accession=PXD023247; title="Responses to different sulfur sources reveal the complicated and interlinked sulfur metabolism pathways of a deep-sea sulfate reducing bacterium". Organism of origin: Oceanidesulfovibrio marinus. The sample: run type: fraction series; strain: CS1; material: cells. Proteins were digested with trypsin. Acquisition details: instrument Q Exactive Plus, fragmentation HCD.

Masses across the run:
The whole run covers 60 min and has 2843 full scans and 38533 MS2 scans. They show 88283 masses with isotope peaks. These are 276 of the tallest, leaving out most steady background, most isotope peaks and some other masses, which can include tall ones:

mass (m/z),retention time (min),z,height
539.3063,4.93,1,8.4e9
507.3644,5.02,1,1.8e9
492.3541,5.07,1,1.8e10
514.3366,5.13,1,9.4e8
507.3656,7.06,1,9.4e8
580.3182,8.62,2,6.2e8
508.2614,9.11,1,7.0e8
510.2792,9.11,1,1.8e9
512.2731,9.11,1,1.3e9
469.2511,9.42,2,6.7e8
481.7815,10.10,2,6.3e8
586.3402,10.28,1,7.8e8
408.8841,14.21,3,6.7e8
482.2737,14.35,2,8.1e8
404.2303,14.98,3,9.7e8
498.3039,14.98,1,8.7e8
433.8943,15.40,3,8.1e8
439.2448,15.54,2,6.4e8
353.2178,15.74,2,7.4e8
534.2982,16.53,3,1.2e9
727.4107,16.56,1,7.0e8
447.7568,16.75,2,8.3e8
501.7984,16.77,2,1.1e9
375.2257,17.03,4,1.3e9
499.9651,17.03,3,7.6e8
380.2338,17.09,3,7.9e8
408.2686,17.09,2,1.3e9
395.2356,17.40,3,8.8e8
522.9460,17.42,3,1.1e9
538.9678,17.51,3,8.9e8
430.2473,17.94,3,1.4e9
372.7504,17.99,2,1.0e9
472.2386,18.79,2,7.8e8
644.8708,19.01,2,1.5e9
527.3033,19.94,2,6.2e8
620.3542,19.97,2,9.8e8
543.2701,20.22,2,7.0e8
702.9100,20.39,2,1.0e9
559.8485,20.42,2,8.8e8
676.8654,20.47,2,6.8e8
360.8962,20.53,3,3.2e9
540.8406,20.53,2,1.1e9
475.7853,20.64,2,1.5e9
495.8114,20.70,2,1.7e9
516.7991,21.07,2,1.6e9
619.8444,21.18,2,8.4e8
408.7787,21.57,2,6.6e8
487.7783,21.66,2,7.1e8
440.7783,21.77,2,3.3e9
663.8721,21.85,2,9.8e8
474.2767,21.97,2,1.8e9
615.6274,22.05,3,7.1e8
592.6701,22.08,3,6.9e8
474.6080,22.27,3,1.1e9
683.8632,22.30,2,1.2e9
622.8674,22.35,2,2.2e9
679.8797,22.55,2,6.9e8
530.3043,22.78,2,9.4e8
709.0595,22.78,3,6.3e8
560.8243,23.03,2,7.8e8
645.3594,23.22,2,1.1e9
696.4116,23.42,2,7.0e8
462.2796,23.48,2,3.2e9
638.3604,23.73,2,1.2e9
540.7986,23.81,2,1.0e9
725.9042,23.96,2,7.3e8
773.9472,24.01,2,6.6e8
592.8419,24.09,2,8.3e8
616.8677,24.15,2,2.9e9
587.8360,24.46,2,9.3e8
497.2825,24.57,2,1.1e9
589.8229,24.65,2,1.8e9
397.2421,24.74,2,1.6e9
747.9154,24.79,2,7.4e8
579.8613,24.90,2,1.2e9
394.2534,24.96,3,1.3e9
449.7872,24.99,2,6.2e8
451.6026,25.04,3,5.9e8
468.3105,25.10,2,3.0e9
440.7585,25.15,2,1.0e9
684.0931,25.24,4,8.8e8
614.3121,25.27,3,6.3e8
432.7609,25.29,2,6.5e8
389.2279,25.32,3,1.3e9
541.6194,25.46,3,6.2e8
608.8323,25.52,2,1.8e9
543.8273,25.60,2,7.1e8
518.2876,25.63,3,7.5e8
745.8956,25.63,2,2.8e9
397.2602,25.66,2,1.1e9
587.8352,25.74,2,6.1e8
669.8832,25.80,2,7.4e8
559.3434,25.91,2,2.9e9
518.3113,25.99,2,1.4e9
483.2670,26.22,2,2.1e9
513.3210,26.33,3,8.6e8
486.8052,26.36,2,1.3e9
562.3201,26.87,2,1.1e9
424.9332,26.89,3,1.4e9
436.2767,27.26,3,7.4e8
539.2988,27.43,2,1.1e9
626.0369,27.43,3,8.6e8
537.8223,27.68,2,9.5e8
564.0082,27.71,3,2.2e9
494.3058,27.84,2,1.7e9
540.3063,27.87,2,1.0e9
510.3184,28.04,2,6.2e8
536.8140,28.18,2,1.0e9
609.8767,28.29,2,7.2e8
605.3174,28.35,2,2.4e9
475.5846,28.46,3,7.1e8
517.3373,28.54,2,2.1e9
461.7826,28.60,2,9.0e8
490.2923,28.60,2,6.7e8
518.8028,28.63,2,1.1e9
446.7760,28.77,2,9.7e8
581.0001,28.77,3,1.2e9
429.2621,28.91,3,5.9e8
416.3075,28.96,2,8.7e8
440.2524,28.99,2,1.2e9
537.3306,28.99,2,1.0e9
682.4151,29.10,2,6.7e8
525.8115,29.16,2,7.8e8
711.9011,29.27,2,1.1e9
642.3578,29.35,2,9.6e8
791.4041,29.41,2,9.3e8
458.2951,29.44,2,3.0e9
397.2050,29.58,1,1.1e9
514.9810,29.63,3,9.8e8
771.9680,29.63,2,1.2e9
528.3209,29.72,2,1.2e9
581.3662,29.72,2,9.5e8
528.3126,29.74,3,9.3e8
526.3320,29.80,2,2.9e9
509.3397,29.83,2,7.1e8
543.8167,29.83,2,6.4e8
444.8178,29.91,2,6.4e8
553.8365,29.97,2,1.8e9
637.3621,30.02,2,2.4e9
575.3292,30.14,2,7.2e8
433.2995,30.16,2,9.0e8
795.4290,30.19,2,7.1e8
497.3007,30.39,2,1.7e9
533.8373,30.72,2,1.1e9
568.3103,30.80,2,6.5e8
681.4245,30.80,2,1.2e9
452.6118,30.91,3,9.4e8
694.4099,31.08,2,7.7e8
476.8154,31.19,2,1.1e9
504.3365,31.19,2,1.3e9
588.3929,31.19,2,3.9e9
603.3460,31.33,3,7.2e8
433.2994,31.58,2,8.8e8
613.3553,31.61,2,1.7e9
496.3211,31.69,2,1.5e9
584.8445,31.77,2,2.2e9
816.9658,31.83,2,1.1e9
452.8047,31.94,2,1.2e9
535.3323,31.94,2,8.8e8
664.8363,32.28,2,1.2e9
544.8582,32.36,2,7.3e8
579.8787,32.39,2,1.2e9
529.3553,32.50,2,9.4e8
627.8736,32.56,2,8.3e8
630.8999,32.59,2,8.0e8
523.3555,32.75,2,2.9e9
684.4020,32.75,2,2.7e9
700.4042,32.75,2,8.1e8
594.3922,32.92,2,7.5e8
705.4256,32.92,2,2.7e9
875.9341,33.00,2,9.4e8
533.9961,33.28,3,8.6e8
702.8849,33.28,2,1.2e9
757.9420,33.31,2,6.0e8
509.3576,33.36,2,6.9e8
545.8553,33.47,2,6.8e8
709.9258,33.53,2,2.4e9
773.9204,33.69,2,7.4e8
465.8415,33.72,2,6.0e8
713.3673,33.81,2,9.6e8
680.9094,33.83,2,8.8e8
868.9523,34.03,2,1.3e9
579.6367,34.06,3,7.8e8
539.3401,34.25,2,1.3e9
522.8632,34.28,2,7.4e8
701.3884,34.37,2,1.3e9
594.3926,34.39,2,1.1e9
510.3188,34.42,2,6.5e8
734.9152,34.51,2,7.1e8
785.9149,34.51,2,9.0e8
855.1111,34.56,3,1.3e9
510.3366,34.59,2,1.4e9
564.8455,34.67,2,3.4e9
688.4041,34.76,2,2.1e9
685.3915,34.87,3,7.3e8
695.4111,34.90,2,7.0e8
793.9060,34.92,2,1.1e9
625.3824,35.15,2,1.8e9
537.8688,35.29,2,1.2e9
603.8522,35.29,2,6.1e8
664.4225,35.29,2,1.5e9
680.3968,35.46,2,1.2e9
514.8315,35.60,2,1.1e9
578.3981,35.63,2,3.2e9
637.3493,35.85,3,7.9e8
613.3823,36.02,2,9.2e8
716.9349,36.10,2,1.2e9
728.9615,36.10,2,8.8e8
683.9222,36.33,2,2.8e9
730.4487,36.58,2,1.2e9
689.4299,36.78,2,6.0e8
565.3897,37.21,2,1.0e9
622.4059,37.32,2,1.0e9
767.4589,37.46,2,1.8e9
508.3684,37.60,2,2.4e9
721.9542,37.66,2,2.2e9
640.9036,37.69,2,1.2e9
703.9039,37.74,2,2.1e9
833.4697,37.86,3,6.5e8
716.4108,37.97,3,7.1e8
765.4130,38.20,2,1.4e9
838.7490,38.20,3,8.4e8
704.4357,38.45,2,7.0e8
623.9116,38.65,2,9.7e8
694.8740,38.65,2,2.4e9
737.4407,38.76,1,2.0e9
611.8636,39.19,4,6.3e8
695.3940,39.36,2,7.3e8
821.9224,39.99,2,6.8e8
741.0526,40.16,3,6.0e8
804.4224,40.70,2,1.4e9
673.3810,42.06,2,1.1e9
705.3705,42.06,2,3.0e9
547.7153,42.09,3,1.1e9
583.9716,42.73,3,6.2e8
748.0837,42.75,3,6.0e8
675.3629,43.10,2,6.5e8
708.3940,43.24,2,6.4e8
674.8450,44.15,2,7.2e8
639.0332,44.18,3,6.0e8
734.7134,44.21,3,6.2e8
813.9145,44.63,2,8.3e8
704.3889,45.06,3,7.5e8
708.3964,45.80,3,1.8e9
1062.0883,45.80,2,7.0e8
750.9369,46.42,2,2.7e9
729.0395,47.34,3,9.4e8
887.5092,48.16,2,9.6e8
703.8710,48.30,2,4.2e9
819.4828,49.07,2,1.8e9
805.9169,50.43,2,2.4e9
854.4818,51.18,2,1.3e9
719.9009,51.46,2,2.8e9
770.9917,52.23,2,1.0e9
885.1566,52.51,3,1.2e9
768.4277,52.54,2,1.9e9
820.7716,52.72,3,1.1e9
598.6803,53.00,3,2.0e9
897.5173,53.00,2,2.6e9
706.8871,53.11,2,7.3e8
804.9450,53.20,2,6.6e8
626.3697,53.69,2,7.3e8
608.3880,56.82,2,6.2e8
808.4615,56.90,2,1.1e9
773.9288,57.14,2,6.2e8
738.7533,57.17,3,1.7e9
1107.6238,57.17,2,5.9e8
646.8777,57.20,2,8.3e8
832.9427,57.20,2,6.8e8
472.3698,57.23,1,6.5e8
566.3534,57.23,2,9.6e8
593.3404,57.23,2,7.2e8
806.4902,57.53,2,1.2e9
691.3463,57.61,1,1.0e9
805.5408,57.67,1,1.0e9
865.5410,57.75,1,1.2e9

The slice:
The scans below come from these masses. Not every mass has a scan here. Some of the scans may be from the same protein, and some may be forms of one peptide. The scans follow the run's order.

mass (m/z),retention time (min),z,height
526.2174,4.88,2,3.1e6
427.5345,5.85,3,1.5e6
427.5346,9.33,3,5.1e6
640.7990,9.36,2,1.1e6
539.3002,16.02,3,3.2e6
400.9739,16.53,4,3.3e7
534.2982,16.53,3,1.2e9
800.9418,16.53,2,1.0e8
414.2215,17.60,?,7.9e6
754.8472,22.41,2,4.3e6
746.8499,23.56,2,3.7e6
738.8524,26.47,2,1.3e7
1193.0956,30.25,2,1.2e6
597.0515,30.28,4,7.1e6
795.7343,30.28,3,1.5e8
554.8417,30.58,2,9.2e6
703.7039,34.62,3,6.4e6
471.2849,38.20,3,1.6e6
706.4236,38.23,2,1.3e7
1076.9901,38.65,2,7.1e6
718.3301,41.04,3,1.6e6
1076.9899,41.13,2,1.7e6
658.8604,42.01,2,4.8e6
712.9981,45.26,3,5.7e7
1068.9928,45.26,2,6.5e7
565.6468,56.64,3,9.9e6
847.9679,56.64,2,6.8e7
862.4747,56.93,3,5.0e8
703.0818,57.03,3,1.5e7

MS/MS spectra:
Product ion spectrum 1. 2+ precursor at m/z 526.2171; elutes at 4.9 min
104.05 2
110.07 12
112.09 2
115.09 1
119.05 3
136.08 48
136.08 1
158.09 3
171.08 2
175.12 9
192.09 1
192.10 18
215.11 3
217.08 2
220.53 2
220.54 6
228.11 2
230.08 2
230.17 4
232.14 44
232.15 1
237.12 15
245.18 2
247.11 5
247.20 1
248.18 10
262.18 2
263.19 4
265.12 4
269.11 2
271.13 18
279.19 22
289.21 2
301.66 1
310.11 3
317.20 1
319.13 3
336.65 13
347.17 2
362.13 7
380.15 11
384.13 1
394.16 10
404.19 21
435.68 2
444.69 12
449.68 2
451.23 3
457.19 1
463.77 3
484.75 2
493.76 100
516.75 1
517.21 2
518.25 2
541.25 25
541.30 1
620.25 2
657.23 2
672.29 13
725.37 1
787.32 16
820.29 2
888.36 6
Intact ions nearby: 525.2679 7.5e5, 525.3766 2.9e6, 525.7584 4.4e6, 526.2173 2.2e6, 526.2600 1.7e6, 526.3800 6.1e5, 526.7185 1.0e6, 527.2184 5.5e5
Likeliest peptide: YTDMHGDGR (very high, 99%)
Marked peaks: 136.08 imm Y, 232.14 y2, 541.25 y5, 404.19 y4, 271.13 y5++, 787.32 y7, 237.12 a2, 336.65 y6++, 672.29 y6, 444.69 y8++, 110.07 imm H, 380.15 b3, 394.16 y7++, 175.12 y1, 362.13 b3-H2O, 888.36 y8, 247.11 b2-H2O, 265.12 b2, 215.11 y2-NH3, 310.11 HGD internal, 158.09 y1-NH3, 112.09 imm R-NH3, 104.05 imm M, 517.21 p-H2O++, 269.11 MH internal, 435.68 y8-H2O++, 217.08 TD internal, 820.29 b7, 347.17 y3, 384.13 DMH internal

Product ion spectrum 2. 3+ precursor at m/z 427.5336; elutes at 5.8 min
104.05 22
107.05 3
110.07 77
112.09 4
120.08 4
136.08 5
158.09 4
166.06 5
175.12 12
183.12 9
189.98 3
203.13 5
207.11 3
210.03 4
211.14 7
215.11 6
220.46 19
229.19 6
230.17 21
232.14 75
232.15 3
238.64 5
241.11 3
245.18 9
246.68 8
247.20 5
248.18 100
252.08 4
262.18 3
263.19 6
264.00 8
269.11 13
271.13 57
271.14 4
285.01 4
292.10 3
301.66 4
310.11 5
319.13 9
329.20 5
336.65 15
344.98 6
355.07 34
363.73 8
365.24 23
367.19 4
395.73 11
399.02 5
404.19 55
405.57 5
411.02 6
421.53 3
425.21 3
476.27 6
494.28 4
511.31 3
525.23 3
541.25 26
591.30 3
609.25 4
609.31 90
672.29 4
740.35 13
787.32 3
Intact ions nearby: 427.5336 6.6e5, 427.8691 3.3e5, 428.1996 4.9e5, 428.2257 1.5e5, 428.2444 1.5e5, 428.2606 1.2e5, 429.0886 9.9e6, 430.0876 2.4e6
Against scan 1, the neutral mass is about 229.16 Da heavier. Recurring here: scan 1's y1, y2, y4, y5, y5++, y6, y6++ and y7. Moved by the same mass: scan 1's b2 to 494.28, b3 to 609.31.
Likeliest peptide: [TMT6plex]-YTDMHGDGR (very high, 99%)
Marked peaks: 609.31 b3, 110.07 imm H, 232.14 y2, 271.13 y5++, 404.19 y4, 541.25 y5, 365.24 a1, 104.05 imm M, 230.17 intact tag, 336.65 y6++, 740.35 b4, 269.11 MH internal, 175.12 y1, 215.11 y2-NH3, 476.27 b2-H2O, 310.11 HGD internal, 136.08 imm Y, 494.28 b2, 672.29 y6, 158.09 y1-NH3, 112.09 imm R-NH3, 525.23 b7++, 241.11 MH-CO internal, 591.30 b3-H2O, 421.53 p-H2O+++, 787.32 y7

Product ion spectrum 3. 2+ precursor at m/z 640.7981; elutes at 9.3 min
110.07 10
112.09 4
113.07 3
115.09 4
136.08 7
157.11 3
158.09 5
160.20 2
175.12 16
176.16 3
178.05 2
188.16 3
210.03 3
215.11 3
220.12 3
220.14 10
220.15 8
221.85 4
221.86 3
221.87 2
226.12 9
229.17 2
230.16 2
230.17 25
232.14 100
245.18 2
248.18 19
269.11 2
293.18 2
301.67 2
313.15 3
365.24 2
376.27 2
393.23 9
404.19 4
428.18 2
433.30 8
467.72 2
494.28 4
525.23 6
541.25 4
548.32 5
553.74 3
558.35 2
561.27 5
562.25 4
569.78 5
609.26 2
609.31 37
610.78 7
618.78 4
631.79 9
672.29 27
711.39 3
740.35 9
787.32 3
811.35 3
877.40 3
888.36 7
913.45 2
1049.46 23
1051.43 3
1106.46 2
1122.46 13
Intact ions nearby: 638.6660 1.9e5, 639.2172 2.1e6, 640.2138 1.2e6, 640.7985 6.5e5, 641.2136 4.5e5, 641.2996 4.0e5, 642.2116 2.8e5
The same neutral mass as scan 2, at another charge, but 4 min later. Shared peaks include that scan's b4, b7++, y1, y2, y4, y5, y6 and y7.
Likeliest peptide: [TMT6plex]-YTDMHGDGR (very high, 99%)
Marked peaks: 232.14 y2, 609.31 b3, 672.29 y6, 230.17 intact tag, 1049.46 b7, 175.12 y1, 110.07 imm H, 740.35 b4, 631.79 p-H2O++, 393.23 b1, 136.08 imm Y, 888.36 y8, 525.23 b7++, 158.09 y1-NH3, 112.09 imm R-NH3, 404.19 y4, 541.25 y5, 494.28 b2, 877.40 b5, 553.74 b8++, 215.11 y2-NH3, 787.32 y7, 157.11 y1-H2O, 467.72 b6++, 269.11 MH internal, 365.24 a1

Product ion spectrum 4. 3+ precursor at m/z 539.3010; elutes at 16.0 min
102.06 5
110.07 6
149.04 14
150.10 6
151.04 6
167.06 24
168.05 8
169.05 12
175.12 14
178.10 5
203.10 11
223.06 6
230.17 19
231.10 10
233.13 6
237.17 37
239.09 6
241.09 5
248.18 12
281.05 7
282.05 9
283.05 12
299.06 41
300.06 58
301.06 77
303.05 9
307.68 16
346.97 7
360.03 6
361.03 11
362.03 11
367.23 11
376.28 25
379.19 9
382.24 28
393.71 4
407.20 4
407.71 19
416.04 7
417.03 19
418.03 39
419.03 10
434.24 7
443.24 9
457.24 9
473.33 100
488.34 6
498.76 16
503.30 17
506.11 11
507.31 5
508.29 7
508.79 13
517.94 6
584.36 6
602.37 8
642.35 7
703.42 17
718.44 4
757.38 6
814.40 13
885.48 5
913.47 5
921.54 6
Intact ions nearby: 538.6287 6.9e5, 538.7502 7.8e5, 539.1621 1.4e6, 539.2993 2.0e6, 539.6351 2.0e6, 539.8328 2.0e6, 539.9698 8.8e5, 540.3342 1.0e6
Likeliest peptide: [TMT6plex]-HP[Oxidation]YNGVTEPK[TMT6plex] (moderate, 65%); or [TMT6plex]-H[Oxidation]PYNGVTEPK[TMT6plex] (very low, 5%); or anything else (very low, 30%)
Marked peaks, assuming the first: 473.33 y2, 237.17 y2++, 376.28 y1, 407.71 b5++, 230.17 intact tag, 703.42 y4, 498.76 b7-H2O++, 814.40 b5, 367.23 b1, 379.19 b4++, 457.24 b6++, 602.37 y3, 584.36 y3-H2O, 110.07 imm H, 757.38 b4, 913.47 b6, 885.48 a6, 102.06 imm E

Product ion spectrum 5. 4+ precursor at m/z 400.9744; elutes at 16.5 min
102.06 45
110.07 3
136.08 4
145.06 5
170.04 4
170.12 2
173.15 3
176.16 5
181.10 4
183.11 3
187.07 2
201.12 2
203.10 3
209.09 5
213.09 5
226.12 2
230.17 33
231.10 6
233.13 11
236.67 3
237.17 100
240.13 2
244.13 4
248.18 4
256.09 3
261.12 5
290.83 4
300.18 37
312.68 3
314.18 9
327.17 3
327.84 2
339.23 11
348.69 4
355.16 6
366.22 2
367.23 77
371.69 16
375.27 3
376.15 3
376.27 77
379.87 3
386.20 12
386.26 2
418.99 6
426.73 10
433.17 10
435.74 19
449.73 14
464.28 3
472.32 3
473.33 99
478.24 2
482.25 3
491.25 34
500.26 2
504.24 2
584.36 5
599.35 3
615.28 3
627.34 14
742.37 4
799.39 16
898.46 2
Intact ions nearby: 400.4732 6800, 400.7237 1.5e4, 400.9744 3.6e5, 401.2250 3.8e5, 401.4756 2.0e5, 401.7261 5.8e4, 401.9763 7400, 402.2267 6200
Likeliest peptide: [TMT6plex]-HPYN[Deamidated]GVTEPK[TMT6plex] (very high, 99%)
Marked peaks: 237.17 y2++, 473.33 y2, 376.27 y1, 367.23 b1, 102.06 imm E, 491.25 b7-H2O++, 230.17 intact tag, 799.39 b5, 371.69 b4++, 449.73 b6++, 627.34 b3, 233.13 PY-CO internal, 339.23 a1, 433.17 PYN[Deamidated]G internal, 314.18 b3++, 231.10 TE internal, 584.36 y3-H2O, 213.09 TE-H2O internal, 261.12 PY internal, 136.08 imm Y, 742.37 b4, 183.11 VT-H2O internal, 464.28 b2, 376.15 PYN[Deamidated] internal, 203.10 TE-CO internal, 599.35 a3, 110.07 imm H, 898.46 b6, 500.26 b7++, 201.12 VT internal

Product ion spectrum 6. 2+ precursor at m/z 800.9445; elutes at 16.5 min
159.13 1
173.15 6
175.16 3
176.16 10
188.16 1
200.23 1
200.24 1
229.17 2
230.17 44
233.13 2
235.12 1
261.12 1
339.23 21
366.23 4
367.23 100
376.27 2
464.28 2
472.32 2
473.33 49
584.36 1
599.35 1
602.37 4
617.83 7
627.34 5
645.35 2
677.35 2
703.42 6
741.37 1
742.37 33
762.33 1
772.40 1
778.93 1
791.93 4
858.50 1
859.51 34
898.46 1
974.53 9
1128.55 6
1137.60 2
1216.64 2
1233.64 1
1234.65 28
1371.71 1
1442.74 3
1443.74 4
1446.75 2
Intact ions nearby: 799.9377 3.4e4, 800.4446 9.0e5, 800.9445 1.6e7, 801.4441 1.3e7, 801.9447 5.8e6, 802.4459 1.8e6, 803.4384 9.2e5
The same neutral mass as scan 5, at another charge and at about the same time. Recurring here: scan 5's b1, b2, b3, b4, b6, y1 and y2.
Likeliest peptide: [TMT6plex]-HPYN[Deamidated]GVTEPK[TMT6plex] (very high, 99%)
Marked peaks: 367.23 b1, 473.33 y2, 230.17 intact tag, 859.51 y6, 742.37 b4, 1234.65 y9, 339.23 a1, 974.53 y7, 617.83 y9++, 703.42 y4, 1128.55 b8, 627.34 b3, 791.93 p-H2O++, 602.37 y3, 376.27 y1, 233.13 PY-CO internal, 1137.60 y8, 464.28 b2, 1216.64 y9-H2O, 261.12 PY internal, 584.36 y3-H2O, 599.35 a3, 898.46 b6

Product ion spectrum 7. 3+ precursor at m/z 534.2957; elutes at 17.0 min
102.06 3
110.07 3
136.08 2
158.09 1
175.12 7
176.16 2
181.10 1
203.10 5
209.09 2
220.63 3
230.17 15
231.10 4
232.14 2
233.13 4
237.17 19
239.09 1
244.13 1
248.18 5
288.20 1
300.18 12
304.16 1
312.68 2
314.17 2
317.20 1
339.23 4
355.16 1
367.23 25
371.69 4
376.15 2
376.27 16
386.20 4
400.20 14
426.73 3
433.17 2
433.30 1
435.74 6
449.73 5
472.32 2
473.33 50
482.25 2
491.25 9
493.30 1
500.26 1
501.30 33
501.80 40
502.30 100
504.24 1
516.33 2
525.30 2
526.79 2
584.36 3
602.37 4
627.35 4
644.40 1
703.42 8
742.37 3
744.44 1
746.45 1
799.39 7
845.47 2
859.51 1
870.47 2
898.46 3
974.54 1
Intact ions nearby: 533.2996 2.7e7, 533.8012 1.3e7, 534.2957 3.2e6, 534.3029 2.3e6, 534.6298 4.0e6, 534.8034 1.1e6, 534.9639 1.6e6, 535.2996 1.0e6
The same neutral mass as scan 5, at another charge. Recurring here: scan 5's b4++, b5, b6, b6++, b7++, y1, y2 and y2++.
Likeliest peptide: [TMT6plex]-HPYN[Deamidated]GVTEPK[TMT6plex] (very high, 99%)
Marked peaks: 473.33 y2, 367.23 b1, 237.17 y2++, 376.27 y1, 230.17 intact tag, 400.20 b5++, 491.25 b7-H2O++, 703.42 y4, 799.39 b5, 449.73 b6++, 371.69 b4++, 602.37 y3, 627.35 b3, 339.23 a1, 584.36 y3-H2O, 102.06 imm E, 742.37 b4, 110.07 imm H, 898.46 b6, 433.17 PYN[Deamidated]G internal, 870.47 a6, 136.08 imm Y, 314.17 b3++, 376.15 PYN[Deamidated] internal, 974.54 y7, 500.26 b7++, 859.51 y6

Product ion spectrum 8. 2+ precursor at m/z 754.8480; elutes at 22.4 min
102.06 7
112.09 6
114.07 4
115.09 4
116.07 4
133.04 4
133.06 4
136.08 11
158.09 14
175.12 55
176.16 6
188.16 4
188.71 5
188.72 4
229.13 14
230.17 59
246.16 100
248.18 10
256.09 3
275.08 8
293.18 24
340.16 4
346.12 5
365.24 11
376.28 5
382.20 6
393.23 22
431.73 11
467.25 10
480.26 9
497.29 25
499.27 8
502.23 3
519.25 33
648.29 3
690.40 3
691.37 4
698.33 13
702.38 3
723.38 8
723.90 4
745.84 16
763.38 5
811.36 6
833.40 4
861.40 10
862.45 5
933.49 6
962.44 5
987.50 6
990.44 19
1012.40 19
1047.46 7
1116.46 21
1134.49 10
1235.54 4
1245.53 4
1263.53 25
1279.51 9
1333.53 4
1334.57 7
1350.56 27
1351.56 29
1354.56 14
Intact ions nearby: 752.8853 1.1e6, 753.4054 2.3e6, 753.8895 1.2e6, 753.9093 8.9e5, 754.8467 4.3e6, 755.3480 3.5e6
Likeliest peptide: [TMT6plex]-YSW[Dioxidation]YEGSEAR (high, 90%)
Marked peaks: 246.16 y2, 230.17 intact tag, 175.12 y1, 519.25 y5, 1263.53 b8, 393.23 b1, 1116.46 y9, 990.44 b5, 1012.40 y8-NH3, 745.84 p-H2O++, 158.09 y1-NH3, 229.13 y2-NH3, 698.33 b3, 365.24 a1, 136.08 imm Y, 861.40 b4, 1134.49 b7, 480.26 b2, 1047.46 b6, 1334.57 b9, 102.06 imm E, 811.36 y7, 112.09 imm R-NH3, 962.44 a5, 1235.54 a8, 833.40 a4, 1245.53 b8-H2O, 502.23 y5-NH3, 648.29 y6

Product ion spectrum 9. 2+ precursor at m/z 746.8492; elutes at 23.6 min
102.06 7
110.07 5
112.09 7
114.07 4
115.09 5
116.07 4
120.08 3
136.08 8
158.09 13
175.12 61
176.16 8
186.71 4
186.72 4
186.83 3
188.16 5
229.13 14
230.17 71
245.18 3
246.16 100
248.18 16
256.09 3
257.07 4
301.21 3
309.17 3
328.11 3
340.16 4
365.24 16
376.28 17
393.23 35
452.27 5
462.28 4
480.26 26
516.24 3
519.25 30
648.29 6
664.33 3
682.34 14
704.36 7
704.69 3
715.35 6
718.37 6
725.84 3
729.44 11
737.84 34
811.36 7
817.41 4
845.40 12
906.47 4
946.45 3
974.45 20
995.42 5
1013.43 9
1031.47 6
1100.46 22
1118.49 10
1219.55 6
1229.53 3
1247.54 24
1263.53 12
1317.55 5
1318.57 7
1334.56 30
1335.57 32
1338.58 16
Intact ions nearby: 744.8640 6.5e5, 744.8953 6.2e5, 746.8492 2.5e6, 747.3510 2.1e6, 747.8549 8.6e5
Compared with scan 8, the neutral mass is about 16.00 Da lighter. Shared peaks include that scan's b1, b2, y1, y2, y5, y6 and y7. Moved by the same mass: scan 8's b3 to 682.34, b4 to 845.40, b5 to 974.45, b6 to 1031.47, b7 to 1118.49.
Likeliest peptide: [TMT6plex]-YSW[Oxidation]YEGSEAR (high, 90%)
Marked peaks: 246.16 y2, 230.17 intact tag, 175.12 y1, 393.23 b1, 737.84 p-H2O++, 519.25 y5, 480.26 b2, 1247.54 b8, 1100.46 y9, 974.45 b5, 365.24 a1, 682.34 b3, 229.13 y2-NH3, 158.09 y1-NH3, 845.40 b4, 1118.49 b7, 1013.43 y8, 136.08 imm Y, 811.36 y7, 1318.57 b9, 102.06 imm E, 112.09 imm R-NH3, 1031.47 b6, 648.29 y6, 1219.55 a8, 995.42 y8-H2O, 452.27 a2, 817.41 a4, 946.45 a5, 1229.53 b8-H2O, 664.33 b3-H2O

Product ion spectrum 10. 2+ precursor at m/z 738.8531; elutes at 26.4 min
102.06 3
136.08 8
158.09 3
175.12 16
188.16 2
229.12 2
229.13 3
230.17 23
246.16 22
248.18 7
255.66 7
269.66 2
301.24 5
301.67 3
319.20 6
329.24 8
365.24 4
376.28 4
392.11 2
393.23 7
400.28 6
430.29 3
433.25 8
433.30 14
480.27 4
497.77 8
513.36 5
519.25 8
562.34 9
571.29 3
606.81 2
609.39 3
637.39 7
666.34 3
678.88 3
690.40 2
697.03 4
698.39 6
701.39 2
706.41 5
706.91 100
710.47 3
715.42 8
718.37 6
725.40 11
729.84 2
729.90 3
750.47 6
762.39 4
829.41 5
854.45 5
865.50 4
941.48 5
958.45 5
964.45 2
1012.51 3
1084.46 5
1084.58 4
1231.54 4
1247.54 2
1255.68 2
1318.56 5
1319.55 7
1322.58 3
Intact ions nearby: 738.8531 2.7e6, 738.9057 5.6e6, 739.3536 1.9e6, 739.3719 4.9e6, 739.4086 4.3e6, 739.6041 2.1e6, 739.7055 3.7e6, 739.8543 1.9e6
Relative to scan 9, this peptide measures about 15.99 Da lighter. The peaks in common include scan 9's b1, b2, y1, y2 and y5. Moved by the same mass: scan 9's b3 to 666.34, b4 to 829.41, b5 to 958.45, b8 to 1231.54, y9 to 1084.46.
Likeliest peptide: [TMT6plex]-YSWYEGSEAR (very high, 99%)
Marked peaks: 230.17 intact tag, 246.16 y2, 175.12 y1, 519.25 y5, 136.08 imm Y, 393.23 b1, 958.45 b5, 829.41 b4, 1084.46 y9, 1231.54 b8, 365.24 a1, 480.27 b2, 666.34 b3, 158.09 y1-NH3, 102.06 imm E, 229.13 y2-NH3, 729.84 p-H2O++
Probably co-isolated: [TMT6plex]-VALSDGQAAM[Oxidation]IR, charge 2, m/z 738.91; its peaks: 400.28 b2, 513.36 b3, 715.42 b5, 762.39 y7, 964.45 y9

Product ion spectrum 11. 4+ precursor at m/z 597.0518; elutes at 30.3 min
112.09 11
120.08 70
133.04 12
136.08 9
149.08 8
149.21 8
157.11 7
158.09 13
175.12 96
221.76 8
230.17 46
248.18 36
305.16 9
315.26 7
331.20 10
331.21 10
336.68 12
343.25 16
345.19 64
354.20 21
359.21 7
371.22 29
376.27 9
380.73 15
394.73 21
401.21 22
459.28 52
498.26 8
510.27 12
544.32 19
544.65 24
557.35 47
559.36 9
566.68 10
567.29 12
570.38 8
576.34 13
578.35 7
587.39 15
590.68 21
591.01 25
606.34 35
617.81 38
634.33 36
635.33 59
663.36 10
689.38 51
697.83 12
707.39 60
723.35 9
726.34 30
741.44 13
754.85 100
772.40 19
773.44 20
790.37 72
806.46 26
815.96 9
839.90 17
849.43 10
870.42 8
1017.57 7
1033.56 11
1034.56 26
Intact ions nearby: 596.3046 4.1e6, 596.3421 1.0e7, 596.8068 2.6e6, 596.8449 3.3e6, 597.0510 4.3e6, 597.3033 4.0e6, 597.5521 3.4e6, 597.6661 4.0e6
Likeliest peptide: [TMT6plex]-TQFTVAGGC[Carbamidomethyl]TNYDALRPER (very high, 99%)
Marked peaks: 754.85 y13++, 175.12 y1, 790.37 y14++, 120.08 imm F, 707.39 b4, 459.28 b2, 689.38 b4-H2O, 230.17 intact tag, 617.81 y10++, 606.34 b3, 726.34 y12++, 371.22 y6++, 806.46 b5, 401.21 y3, 839.90 y15++, 158.09 y1-NH3, 741.44 y6, 697.83 y11++, 567.29 y9++, 133.04 imm C(cam), 510.27 y8++, 112.09 imm R-NH3, 331.21 b1, 136.08 imm Y, 157.11 y1-H2O, 578.35 a3

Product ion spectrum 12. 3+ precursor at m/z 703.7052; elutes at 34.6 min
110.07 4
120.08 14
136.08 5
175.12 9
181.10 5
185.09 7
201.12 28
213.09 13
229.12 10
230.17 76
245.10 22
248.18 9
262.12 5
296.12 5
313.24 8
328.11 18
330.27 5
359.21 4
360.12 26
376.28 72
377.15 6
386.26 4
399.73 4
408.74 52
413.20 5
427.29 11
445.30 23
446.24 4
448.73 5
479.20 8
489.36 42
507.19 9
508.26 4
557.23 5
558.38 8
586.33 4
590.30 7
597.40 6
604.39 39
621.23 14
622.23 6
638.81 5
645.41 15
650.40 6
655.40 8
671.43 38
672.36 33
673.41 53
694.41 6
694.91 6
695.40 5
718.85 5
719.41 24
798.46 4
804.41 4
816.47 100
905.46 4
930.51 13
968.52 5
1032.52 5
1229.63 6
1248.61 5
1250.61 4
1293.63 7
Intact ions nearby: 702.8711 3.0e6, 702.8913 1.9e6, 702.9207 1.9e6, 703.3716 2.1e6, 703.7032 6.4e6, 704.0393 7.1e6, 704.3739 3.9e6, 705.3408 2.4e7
Likeliest peptide: DLSK[TMT6plex]PM[Oxidation]DFNPDDIK[TMT6plex] (very high, 98%)
Marked peaks: 816.47 y5, 230.17 intact tag, 376.28 y1, 673.41 b4, 408.74 y5++, 489.36 y2, 604.39 y3, 201.12 a2, 360.12 PM[Oxidation]D internal, 719.41 y4, 445.30 SK[TMT6plex] internal, 245.10 PM[Oxidation] internal, 328.11 PDD internal, 645.41 a4, 621.23 PM[Oxidation]DFN internal, 120.08 imm F, 930.51 y6, 213.09 PD internal, 427.29 SK[TMT6plex]-H2O internal, 229.12 b2, 507.19 PM[Oxidation]DF internal, 558.38 LSK[TMT6plex] internal, 655.40 b4-H2O, 1293.63 b9, 590.30 b8++, 185.09 PD-CO internal, 377.15 DFN internal, 1229.63 b9-CH4SO, 718.85 y10++, 1032.52 b7, 262.12 FN internal, 638.81 b9-NH3++, 968.52 b7-CH4SO, 798.46 y5-H2O, 399.73 y5-H2O++

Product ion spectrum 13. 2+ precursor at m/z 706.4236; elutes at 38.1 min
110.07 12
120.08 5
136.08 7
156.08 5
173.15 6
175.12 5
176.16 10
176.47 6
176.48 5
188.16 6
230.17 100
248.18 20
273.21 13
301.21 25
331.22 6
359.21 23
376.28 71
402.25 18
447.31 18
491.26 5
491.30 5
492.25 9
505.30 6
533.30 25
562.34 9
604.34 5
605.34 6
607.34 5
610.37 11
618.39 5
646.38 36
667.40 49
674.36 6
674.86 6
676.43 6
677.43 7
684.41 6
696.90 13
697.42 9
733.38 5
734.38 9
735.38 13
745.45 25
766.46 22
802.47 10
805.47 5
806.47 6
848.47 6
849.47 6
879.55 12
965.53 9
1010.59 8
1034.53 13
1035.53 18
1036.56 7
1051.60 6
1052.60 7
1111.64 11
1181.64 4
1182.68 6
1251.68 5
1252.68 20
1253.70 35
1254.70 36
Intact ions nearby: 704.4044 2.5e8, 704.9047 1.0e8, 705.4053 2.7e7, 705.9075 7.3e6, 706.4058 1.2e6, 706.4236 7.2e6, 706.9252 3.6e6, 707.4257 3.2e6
Likeliest peptide: [TMT6plex]-ATMLVGYAK[TMT6plex] (very high, 99%)
Marked peaks: 230.17 intact tag, 376.28 y1, 667.40 y4, 646.38 b4, 533.30 b3, 745.45 b5, 301.21 b1, 766.46 y5, 402.25 b2, 447.31 y2, 273.21 a1, 879.55 y6, 1111.64 y8, 610.37 y3, 802.47 b6, 697.42 p-H2O++, 965.53 b7, 1010.59 y7, 136.08 imm Y, 505.30 a3, 618.39 a4

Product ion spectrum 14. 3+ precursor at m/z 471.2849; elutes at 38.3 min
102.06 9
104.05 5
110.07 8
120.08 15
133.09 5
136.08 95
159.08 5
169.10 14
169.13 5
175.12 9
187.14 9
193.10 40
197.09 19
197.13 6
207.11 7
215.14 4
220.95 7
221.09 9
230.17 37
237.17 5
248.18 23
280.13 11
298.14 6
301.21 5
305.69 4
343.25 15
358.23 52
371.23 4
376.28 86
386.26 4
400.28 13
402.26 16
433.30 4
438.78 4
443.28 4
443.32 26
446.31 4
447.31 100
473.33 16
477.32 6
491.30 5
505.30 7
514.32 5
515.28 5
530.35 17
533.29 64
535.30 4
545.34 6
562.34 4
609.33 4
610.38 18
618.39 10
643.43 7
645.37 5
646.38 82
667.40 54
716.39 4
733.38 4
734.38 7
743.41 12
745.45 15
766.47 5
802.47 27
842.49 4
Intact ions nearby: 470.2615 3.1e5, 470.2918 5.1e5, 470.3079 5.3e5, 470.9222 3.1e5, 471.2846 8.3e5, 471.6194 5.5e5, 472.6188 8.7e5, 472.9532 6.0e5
Same neutral mass as scan 13, in a different charge state and at about the same time. Shared peaks include scan 13's b4, b5, b6, y1, y2, y3, y4 and y5.
Likeliest peptide: [TMT6plex]-ATMLVGYAK[TMT6plex] (very high, 99%)
Marked peaks: 447.31 y2, 136.08 imm Y, 376.28 y1, 646.38 b4, 533.29 b3, 667.40 y4, 193.10 GY-CO internal, 230.17 intact tag, 802.47 b6, 610.38 y3, 402.26 b2, 745.45 b5, 618.39 a4, 221.09 GY internal, 505.30 a3, 104.05 imm M, 301.21 b1, 766.47 y5, 515.28 b3-H2O, 305.69 y3++

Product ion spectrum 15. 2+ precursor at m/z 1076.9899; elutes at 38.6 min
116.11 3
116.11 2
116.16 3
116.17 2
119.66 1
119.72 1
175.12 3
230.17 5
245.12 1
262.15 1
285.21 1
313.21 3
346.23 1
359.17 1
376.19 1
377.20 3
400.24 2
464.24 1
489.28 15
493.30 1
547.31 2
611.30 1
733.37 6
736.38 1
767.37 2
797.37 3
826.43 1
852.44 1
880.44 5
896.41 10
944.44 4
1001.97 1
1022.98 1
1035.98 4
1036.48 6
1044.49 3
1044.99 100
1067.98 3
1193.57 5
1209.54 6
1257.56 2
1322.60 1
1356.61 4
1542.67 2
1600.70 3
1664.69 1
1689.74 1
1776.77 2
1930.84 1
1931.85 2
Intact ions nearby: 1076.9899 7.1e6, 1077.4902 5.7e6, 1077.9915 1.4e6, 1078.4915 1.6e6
Likeliest peptide: [TMT6plex]-M[Oxidation]SFGEFPTDEYDLNSR (very high, 99%)
Marked peaks: 1044.99 p-CH4SO++, 489.28 y4, 896.41 y7, 1209.54 y10, 733.37 b5-CH4SO, 880.44 b6-CH4SO, 230.17 intact tag, 1193.57 b9-CH4SO, 944.44 b6, 1356.61 y11, 797.37 b5, 377.20 b1, 175.12 y1, 1600.70 b12-CH4SO, 1067.98 p-H2O++, 767.37 y6, 400.24 b2-CH4SO, 1542.67 y13, 1776.77 y15, 547.31 b3-CH4SO, 1257.56 b9, 262.15 y2, 464.24 b2, 376.19 y3, 1664.69 b12, 611.30 b3, 359.17 y3-NH3, 1689.74 y14, 1322.60 b10-CH4SO, 245.12 y2-NH3

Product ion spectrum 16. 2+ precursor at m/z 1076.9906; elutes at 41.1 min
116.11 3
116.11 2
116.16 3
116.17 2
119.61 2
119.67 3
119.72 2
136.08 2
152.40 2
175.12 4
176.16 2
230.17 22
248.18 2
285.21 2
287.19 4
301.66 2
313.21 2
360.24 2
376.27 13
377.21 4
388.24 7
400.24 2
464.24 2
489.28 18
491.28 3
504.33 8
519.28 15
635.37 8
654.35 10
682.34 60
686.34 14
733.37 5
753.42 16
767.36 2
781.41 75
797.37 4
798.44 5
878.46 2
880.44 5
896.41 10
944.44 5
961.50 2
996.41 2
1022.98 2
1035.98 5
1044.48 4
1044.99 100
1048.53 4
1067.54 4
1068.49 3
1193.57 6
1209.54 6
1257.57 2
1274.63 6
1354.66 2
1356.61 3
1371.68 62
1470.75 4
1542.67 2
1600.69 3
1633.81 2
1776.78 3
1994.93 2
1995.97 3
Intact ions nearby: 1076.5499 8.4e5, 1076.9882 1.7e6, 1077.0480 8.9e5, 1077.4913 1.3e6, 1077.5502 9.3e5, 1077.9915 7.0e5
Same precursor as scan 15, but 3 min later. The peaks in common include scan 15's y1, y4, y6, y7, y10, y11, y13 and y15.
Likeliest peptide: [TMT6plex]-M[Oxidation]SFGEFPTDEYDLNSR (high, 90%)
Marked peaks: 1044.99 p-CH4SO++, 230.17 intact tag, 489.28 y4, 896.41 y7, 1209.54 y10, 1193.57 b9-CH4SO, 880.44 b6-CH4SO, 733.37 b5-CH4SO, 944.44 b6, 175.12 y1, 377.21 b1, 797.37 b5, 1356.61 y11, 1600.69 b12-CH4SO, 1776.78 y15, 767.36 y6, 136.08 imm Y, 1257.57 b9, 400.24 b2-CH4SO, 1542.67 y13, 464.24 b2

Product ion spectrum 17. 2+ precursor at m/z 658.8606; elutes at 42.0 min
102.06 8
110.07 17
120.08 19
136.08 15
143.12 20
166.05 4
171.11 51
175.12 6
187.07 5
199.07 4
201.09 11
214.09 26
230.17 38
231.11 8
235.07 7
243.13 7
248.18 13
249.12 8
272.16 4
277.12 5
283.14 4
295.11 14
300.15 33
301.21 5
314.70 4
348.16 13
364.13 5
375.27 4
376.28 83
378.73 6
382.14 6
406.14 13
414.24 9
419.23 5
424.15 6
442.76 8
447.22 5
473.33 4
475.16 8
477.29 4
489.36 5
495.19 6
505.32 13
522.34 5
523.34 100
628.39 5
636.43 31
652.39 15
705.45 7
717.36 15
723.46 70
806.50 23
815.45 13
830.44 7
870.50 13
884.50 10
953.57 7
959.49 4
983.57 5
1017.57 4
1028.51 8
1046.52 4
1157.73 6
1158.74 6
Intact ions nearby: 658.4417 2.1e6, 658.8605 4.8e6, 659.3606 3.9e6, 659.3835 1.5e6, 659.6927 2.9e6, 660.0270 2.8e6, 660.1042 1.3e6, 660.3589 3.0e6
Likeliest peptide: VAEFM[Oxidation]SLFK[TMT6plex] (very high, 99%)
Marked peaks: 523.34 y2, 376.28 y1, 723.46 y4, 171.11 b2, 230.17 intact tag, 300.15 b3, 636.43 y3, 806.50 y5-CH4SO, 143.12 a2, 120.08 imm F, 295.11 FM[Oxidation] internal, 406.14 EFM[Oxidation]-H2O internal, 348.16 AEF internal, 870.50 y5, 201.09 AE internal, 102.06 imm E, 249.12 EF-CO internal, 235.07 M[Oxidation]S internal, 705.45 y4-H2O, 953.57 y6-CH4SO, 424.15 EFM[Oxidation] internal, 382.14 FM[Oxidation]S internal, 495.19 AEFM[Oxidation] internal, 447.22 b4, 364.13 FM[Oxidation]S-H2O internal, 419.23 a4, 277.12 EF internal, 1017.57 y6, 272.16 a3

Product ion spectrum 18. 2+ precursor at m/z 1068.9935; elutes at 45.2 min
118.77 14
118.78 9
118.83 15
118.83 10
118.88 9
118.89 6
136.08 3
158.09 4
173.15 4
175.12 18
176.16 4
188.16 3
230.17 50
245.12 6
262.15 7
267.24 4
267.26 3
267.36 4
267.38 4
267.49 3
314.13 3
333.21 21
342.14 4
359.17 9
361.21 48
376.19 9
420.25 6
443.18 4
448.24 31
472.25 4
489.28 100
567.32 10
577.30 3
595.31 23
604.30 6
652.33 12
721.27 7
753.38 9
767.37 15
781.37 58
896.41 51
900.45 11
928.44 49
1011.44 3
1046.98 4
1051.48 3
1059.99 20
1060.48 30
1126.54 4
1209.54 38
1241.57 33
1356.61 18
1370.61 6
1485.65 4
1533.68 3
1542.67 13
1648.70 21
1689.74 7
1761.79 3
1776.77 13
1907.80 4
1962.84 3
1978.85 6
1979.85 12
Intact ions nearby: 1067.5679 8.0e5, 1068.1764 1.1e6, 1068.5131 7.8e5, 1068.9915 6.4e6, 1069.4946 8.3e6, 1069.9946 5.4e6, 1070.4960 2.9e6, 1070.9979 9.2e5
Compared with scan 15, this peptide measures about 15.99 Da lighter. The peaks in common include that scan's y4, y6, y7, y10, y11, y13, y14 and y15. Moved by the same mass: that scan's b1 to 361.21, b2 to 448.24, b3 to 595.31, b5 to 781.37, b6 to 928.44.
Likeliest peptide: [TMT6plex]-MSFGEFPTDEYDLNSR (very high, 99%)
Marked peaks: 489.28 y4, 781.37 b5, 896.41 y7, 230.17 intact tag, 928.44 b6, 361.21 b1, 1209.54 y10, 1241.57 b9, 448.24 b2, 1060.48 p-NH3++, 595.31 b3, 1648.70 b12, 333.21 a1, 1059.99 p-H2O++, 175.12 y1, 1356.61 y11, 767.37 y6, 1542.67 y13, 1776.77 y15, 652.33 b4, 900.45 a6, 567.32 a3, 753.38 a5, 359.17 y3-NH3, 376.19 y3, 262.15 y2, 721.27 PTDEYD internal, 1689.74 y14, 604.30 y5, 1370.61 b10, 420.25 a2, 245.12 y2-NH3, 443.18 PTDE internal, 1485.65 y12, 1126.54 b8, 472.25 y4-NH3, 158.09 y1-NH3, 1011.44 y8, 577.30 b3-H2O, 1533.68 b11, 1761.79 b13, 136.08 imm Y, 314.13 PTD internal

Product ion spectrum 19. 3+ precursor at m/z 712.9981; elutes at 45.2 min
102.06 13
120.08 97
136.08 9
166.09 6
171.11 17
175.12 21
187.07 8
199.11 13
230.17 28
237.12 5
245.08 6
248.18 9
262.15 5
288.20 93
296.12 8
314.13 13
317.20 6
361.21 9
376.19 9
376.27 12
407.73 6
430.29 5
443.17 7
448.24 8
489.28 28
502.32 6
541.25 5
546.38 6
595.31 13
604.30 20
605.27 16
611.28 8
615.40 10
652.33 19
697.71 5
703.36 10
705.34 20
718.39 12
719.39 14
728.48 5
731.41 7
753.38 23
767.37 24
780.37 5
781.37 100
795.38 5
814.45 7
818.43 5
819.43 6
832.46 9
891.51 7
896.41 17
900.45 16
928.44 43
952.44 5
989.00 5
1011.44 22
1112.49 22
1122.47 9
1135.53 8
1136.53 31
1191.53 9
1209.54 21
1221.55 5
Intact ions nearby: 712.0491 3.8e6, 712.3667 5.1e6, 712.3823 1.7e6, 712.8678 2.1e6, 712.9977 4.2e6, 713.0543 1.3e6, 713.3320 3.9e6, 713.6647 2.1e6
The same neutral mass as scan 18, at another charge and at about the same time. The peaks in common include scan 18's y2, y3, y4, y5, y6, y7, y8 and y10.
Likeliest peptide: [TMT6plex]-MSFGEFPTDEYDLNSR (very high, 99%)
Marked peaks: 781.37 b5, 120.08 imm F, 928.44 b6, 230.17 intact tag, 489.28 y4, 767.37 y6, 753.38 a5, 1011.44 y8, 1112.49 y9, 1209.54 y10, 175.12 y1, 604.30 y5, 652.33 b4, 896.41 y7, 171.11 PT-CO internal, 900.45 a6, 605.27 y10++, 199.11 PT internal, 595.31 b3, 314.13 PTD internal, 102.06 imm E, 136.08 imm Y, 1191.53 y10-H2O, 376.19 y3, 361.21 b1, 448.24 b2, 187.07 GE internal, 296.12 PTD-H2O internal, 443.17 PTDE internal, 245.08 DE internal, 262.15 y2

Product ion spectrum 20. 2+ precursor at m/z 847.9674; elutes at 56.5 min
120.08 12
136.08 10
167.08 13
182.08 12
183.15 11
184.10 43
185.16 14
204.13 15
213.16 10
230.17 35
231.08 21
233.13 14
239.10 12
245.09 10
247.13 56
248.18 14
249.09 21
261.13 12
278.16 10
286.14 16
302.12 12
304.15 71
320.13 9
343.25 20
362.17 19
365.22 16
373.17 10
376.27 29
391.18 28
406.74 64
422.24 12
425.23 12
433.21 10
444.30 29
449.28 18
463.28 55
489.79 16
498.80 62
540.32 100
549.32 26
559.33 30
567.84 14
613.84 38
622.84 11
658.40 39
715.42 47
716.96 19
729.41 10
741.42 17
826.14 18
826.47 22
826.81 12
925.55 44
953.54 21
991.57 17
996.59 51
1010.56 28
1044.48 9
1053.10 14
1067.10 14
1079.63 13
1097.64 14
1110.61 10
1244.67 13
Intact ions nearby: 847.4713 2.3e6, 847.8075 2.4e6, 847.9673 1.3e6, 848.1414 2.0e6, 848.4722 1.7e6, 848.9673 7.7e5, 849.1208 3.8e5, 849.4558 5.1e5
Likeliest peptide: [TMT6plex]-SIEVGPLATM[Oxidation]LVGY (very high, 98%)
Marked peaks: 996.59 b8, 715.42 b5, 925.55 b7, 658.40 b4, 230.17 intact tag, 559.33 b3, 1097.64 b9, 1079.63 b9-H2O, 1244.67 b10, 239.10 y2, 182.08 y1, 136.08 imm Y

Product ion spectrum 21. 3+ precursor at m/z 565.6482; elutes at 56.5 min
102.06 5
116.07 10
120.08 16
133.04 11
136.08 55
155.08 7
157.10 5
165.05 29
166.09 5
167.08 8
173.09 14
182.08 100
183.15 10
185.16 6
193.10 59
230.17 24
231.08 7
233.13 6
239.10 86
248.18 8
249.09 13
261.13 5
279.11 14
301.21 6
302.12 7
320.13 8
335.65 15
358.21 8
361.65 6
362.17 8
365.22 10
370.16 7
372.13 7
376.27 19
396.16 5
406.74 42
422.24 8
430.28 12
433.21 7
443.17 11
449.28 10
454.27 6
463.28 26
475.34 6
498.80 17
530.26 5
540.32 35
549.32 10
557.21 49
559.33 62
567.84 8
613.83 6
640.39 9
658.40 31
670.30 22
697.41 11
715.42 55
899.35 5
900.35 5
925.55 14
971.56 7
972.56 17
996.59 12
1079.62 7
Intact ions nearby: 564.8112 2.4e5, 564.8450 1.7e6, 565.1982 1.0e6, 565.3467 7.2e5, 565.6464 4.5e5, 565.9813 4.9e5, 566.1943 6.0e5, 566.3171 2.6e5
The same neutral mass as scan 20, at another charge and at about the same time. Shared peaks include that scan's b3, b4, b5, b7, b8, y1 and y2.
Likeliest peptide: [TMT6plex]-SIEVGPLATM[Oxidation]LVGY (very high, 99%)
Marked peaks: 182.08 y1, 239.10 y2, 559.33 b3, 136.08 imm Y, 715.42 b5, 658.40 b4, 230.17 intact tag, 925.55 b7, 173.09 AT internal, 249.09 TM[Oxidation] internal, 430.28 b2, 996.59 b8, 697.41 b5-H2O, 640.39 b4-H2O, 320.13 ATM[Oxidation] internal, 362.17 TM[Oxidation]L internal, 433.21 LATM[Oxidation] internal, 231.08 TM[Oxidation]-H2O internal, 155.08 GP internal, 1079.62 b9-H2O, 302.12 ATM[Oxidation]-H2O internal, 233.13 M[Oxidation]L-CO internal, 530.26 PLATM[Oxidation] internal, 157.10 VG internal, 102.06 imm E, 261.13 M[Oxidation]L internal

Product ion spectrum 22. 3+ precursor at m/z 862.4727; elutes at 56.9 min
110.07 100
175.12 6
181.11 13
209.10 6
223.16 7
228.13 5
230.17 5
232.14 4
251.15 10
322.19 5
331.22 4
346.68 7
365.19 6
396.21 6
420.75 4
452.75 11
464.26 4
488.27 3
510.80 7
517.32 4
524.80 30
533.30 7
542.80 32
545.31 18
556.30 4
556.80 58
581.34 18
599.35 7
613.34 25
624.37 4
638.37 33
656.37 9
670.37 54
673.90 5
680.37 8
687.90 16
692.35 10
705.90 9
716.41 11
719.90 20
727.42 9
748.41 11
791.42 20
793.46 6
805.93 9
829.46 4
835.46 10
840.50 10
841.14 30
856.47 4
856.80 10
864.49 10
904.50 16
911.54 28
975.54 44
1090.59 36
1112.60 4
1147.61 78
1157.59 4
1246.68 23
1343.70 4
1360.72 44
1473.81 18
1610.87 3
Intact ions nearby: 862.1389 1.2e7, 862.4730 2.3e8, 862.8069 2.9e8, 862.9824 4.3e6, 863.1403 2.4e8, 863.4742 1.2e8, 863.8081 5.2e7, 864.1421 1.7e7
Likeliest peptide: [TMT6plex]-TVDM[Oxidation]VLAHLNVGPEALFSTLGR (very high, 99%)
Marked peaks: 110.07 imm H, 1147.61 y11, 556.80 b8++, 670.37 b10++, 975.54 b7, 1360.72 y13, 1090.59 y10, 841.14 p-CH4SO+++, 911.54 b7-CH4SO, 613.34 b9++, 1246.68 y12, 719.90 b11++, 791.42 b5, 545.31 b3, 1473.81 y14, 904.50 b6, 181.11 AH-CO internal, 748.41 b12++, 840.50 b6-CH4SO, 692.35 b4, 856.80 p-NH3+++, 251.15 HL internal, 864.49 y8, 805.93 y15++, 727.42 b5-CH4SO, 680.37 y6, 223.16 HL-CO internal, 533.30 y5, 793.46 y7, 209.10 AH internal, 175.12 y1, 365.19 HLN internal, 322.19 LAH internal, 228.13 LN internal, 230.17 intact tag, 232.14 y2, 331.22 b1, 464.26 HLNV internal, 517.32 a3, 1343.70 y13-NH3, 856.47 p-H2O+++, 1112.60 b8, 1610.87 y15

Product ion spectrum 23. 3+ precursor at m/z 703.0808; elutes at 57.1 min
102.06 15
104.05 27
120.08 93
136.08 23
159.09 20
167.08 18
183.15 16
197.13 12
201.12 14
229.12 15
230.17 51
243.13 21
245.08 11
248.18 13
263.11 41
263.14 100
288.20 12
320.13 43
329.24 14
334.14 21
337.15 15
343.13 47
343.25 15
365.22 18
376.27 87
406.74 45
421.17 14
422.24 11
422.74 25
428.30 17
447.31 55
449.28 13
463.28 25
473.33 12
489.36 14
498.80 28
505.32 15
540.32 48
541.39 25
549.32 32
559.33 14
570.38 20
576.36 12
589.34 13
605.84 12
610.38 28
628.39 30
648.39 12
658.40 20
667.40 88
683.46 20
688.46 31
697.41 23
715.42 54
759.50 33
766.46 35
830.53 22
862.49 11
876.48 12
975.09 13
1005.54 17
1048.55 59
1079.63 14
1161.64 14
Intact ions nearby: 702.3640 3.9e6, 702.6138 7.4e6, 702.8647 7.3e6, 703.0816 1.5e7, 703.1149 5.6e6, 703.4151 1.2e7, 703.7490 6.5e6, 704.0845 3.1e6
Against scan 14, this peptide measures about 695.39 Da heavier. Shared peaks include scan 14's y1, y2, y3, y4 and y5.
Likeliest peptide: [TMT6plex]-SIEVGPLATMLVGYAK[TMT6plex] (very high, 99%)
Marked peaks: 667.40 y4, 376.27 y1, 447.31 y2, 715.42 b5, 230.17 intact tag, 766.46 y5, 610.38 y3, 104.05 imm M, 136.08 imm Y, 697.41 p-NH3+++, 658.40 b4, 102.06 imm E, 1079.63 b9-H2O, 559.33 b3

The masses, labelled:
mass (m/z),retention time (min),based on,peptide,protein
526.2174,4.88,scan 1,YTDMHGDGR,Periplasmic [NiFe] hydrogenase large subunit (A0A6P1ZIP9)
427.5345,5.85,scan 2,[TMT6plex]-YTDMHGDGR,Periplasmic [NiFe] hydrogenase large subunit (A0A6P1ZIP9)
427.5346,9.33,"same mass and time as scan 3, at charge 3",[TMT6plex]-YTDMHGDGR,Periplasmic [NiFe] hydrogenase large subunit (A0A6P1ZIP9)
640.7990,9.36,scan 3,[TMT6plex]-YTDMHGDGR,Periplasmic [NiFe] hydrogenase large subunit (A0A6P1ZIP9)
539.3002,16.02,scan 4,[TMT6plex]-HP[Oxidation]YNGVTEPK[TMT6plex] (uncertain),"Periplasmic [NiFe] hydrogenase large subunit (A0A6P1ZIP9), if the peptide is right"
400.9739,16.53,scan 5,[TMT6plex]-HPYN[Deamidated]GVTEPK[TMT6plex],Periplasmic [NiFe] hydrogenase large subunit (A0A6P1ZIP9)
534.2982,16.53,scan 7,[TMT6plex]-HPYN[Deamidated]GVTEPK[TMT6plex],Periplasmic [NiFe] hydrogenase large subunit (A0A6P1ZIP9)
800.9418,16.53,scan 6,[TMT6plex]-HPYN[Deamidated]GVTEPK[TMT6plex],Periplasmic [NiFe] hydrogenase large subunit (A0A6P1ZIP9)
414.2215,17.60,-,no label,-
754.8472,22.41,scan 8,[TMT6plex]-YSW[Dioxidation]YEGSEAR,Periplasmic [NiFe] hydrogenase large subunit (A0A6P1ZIP9)
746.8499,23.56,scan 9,[TMT6plex]-YSW[Oxidation]YEGSEAR,Periplasmic [NiFe] hydrogenase large subunit (A0A6P1ZIP9)
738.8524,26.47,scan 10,[TMT6plex]-YSWYEGSEAR,Periplasmic [NiFe] hydrogenase large subunit (A0A6P1ZIP9)
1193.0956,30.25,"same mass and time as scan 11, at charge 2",[TMT6plex]-TQFTVAGGC[Carbamidomethyl]TNYDALRPER,Periplasmic [NiFe] hydrogenase large subunit (A0A6P1ZIP9)
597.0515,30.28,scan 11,[TMT6plex]-TQFTVAGGC[Carbamidomethyl]TNYDALRPER,Periplasmic [NiFe] hydrogenase large subunit (A0A6P1ZIP9)
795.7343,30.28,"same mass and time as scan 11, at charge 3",[TMT6plex]-TQFTVAGGC[Carbamidomethyl]TNYDALRPER,Periplasmic [NiFe] hydrogenase large subunit (A0A6P1ZIP9)
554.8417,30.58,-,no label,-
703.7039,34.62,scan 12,DLSK[TMT6plex]PM[Oxidation]DFNPDDIK[TMT6plex],Periplasmic [NiFe] hydrogenase large subunit (A0A6P1ZIP9)
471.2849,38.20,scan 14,[TMT6plex]-ATMLVGYAK[TMT6plex],Periplasmic [NiFe] hydrogenase large subunit (A0A6P1ZIP9)
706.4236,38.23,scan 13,[TMT6plex]-ATMLVGYAK[TMT6plex],Periplasmic [NiFe] hydrogenase large subunit (A0A6P1ZIP9)
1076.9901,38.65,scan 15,[TMT6plex]-M[Oxidation]SFGEFPTDEYDLNSR,Periplasmic [NiFe] hydrogenase large subunit (A0A6P1ZIP9)
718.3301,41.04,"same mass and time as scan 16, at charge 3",[TMT6plex]-M[Oxidation]SFGEFPTDEYDLNSR,Periplasmic [NiFe] hydrogenase large subunit (A0A6P1ZIP9)
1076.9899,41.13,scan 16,[TMT6plex]-M[Oxidation]SFGEFPTDEYDLNSR,Periplasmic [NiFe] hydrogenase large subunit (A0A6P1ZIP9)
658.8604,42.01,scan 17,VAEFM[Oxidation]SLFK[TMT6plex],Periplasmic [NiFe] hydrogenase large subunit (A0A6P1ZIP9)
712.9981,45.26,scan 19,[TMT6plex]-MSFGEFPTDEYDLNSR,Periplasmic [NiFe] hydrogenase large subunit (A0A6P1ZIP9)
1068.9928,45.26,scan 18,[TMT6plex]-MSFGEFPTDEYDLNSR,Periplasmic [NiFe] hydrogenase large subunit (A0A6P1ZIP9)
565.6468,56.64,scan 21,[TMT6plex]-SIEVGPLATM[Oxidation]LVGY,Periplasmic [NiFe] hydrogenase large subunit (A0A6P1ZIP9)
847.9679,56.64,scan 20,[TMT6plex]-SIEVGPLATM[Oxidation]LVGY,Periplasmic [NiFe] hydrogenase large subunit (A0A6P1ZIP9)
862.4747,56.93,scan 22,[TMT6plex]-TVDM[Oxidation]VLAHLNVGPEALFSTLGR,Periplasmic [NiFe] hydrogenase large subunit (A0A6P1ZIP9)
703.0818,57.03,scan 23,[TMT6plex]-SIEVGPLATMLVGYAK[TMT6plex],Periplasmic [NiFe] hydrogenase large subunit (A0A6P1ZIP9)

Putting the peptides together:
- Scans 1, 2, 3, 5, 6, 7, 8, 9, 10, 11, 12, 13, 14, 15, 16, 17, 18, 19, 20, 21, 22 and 23: 11 peptides of Periplasmic [NiFe] hydrogenase large subunit (DQK91_07035, A0A6P1ZIP9). These scans cover residues 223-250, 284-299, 310-323, 328-356, 369-384 and 392-413 of its 554 residues. Scan 4 may belong here too.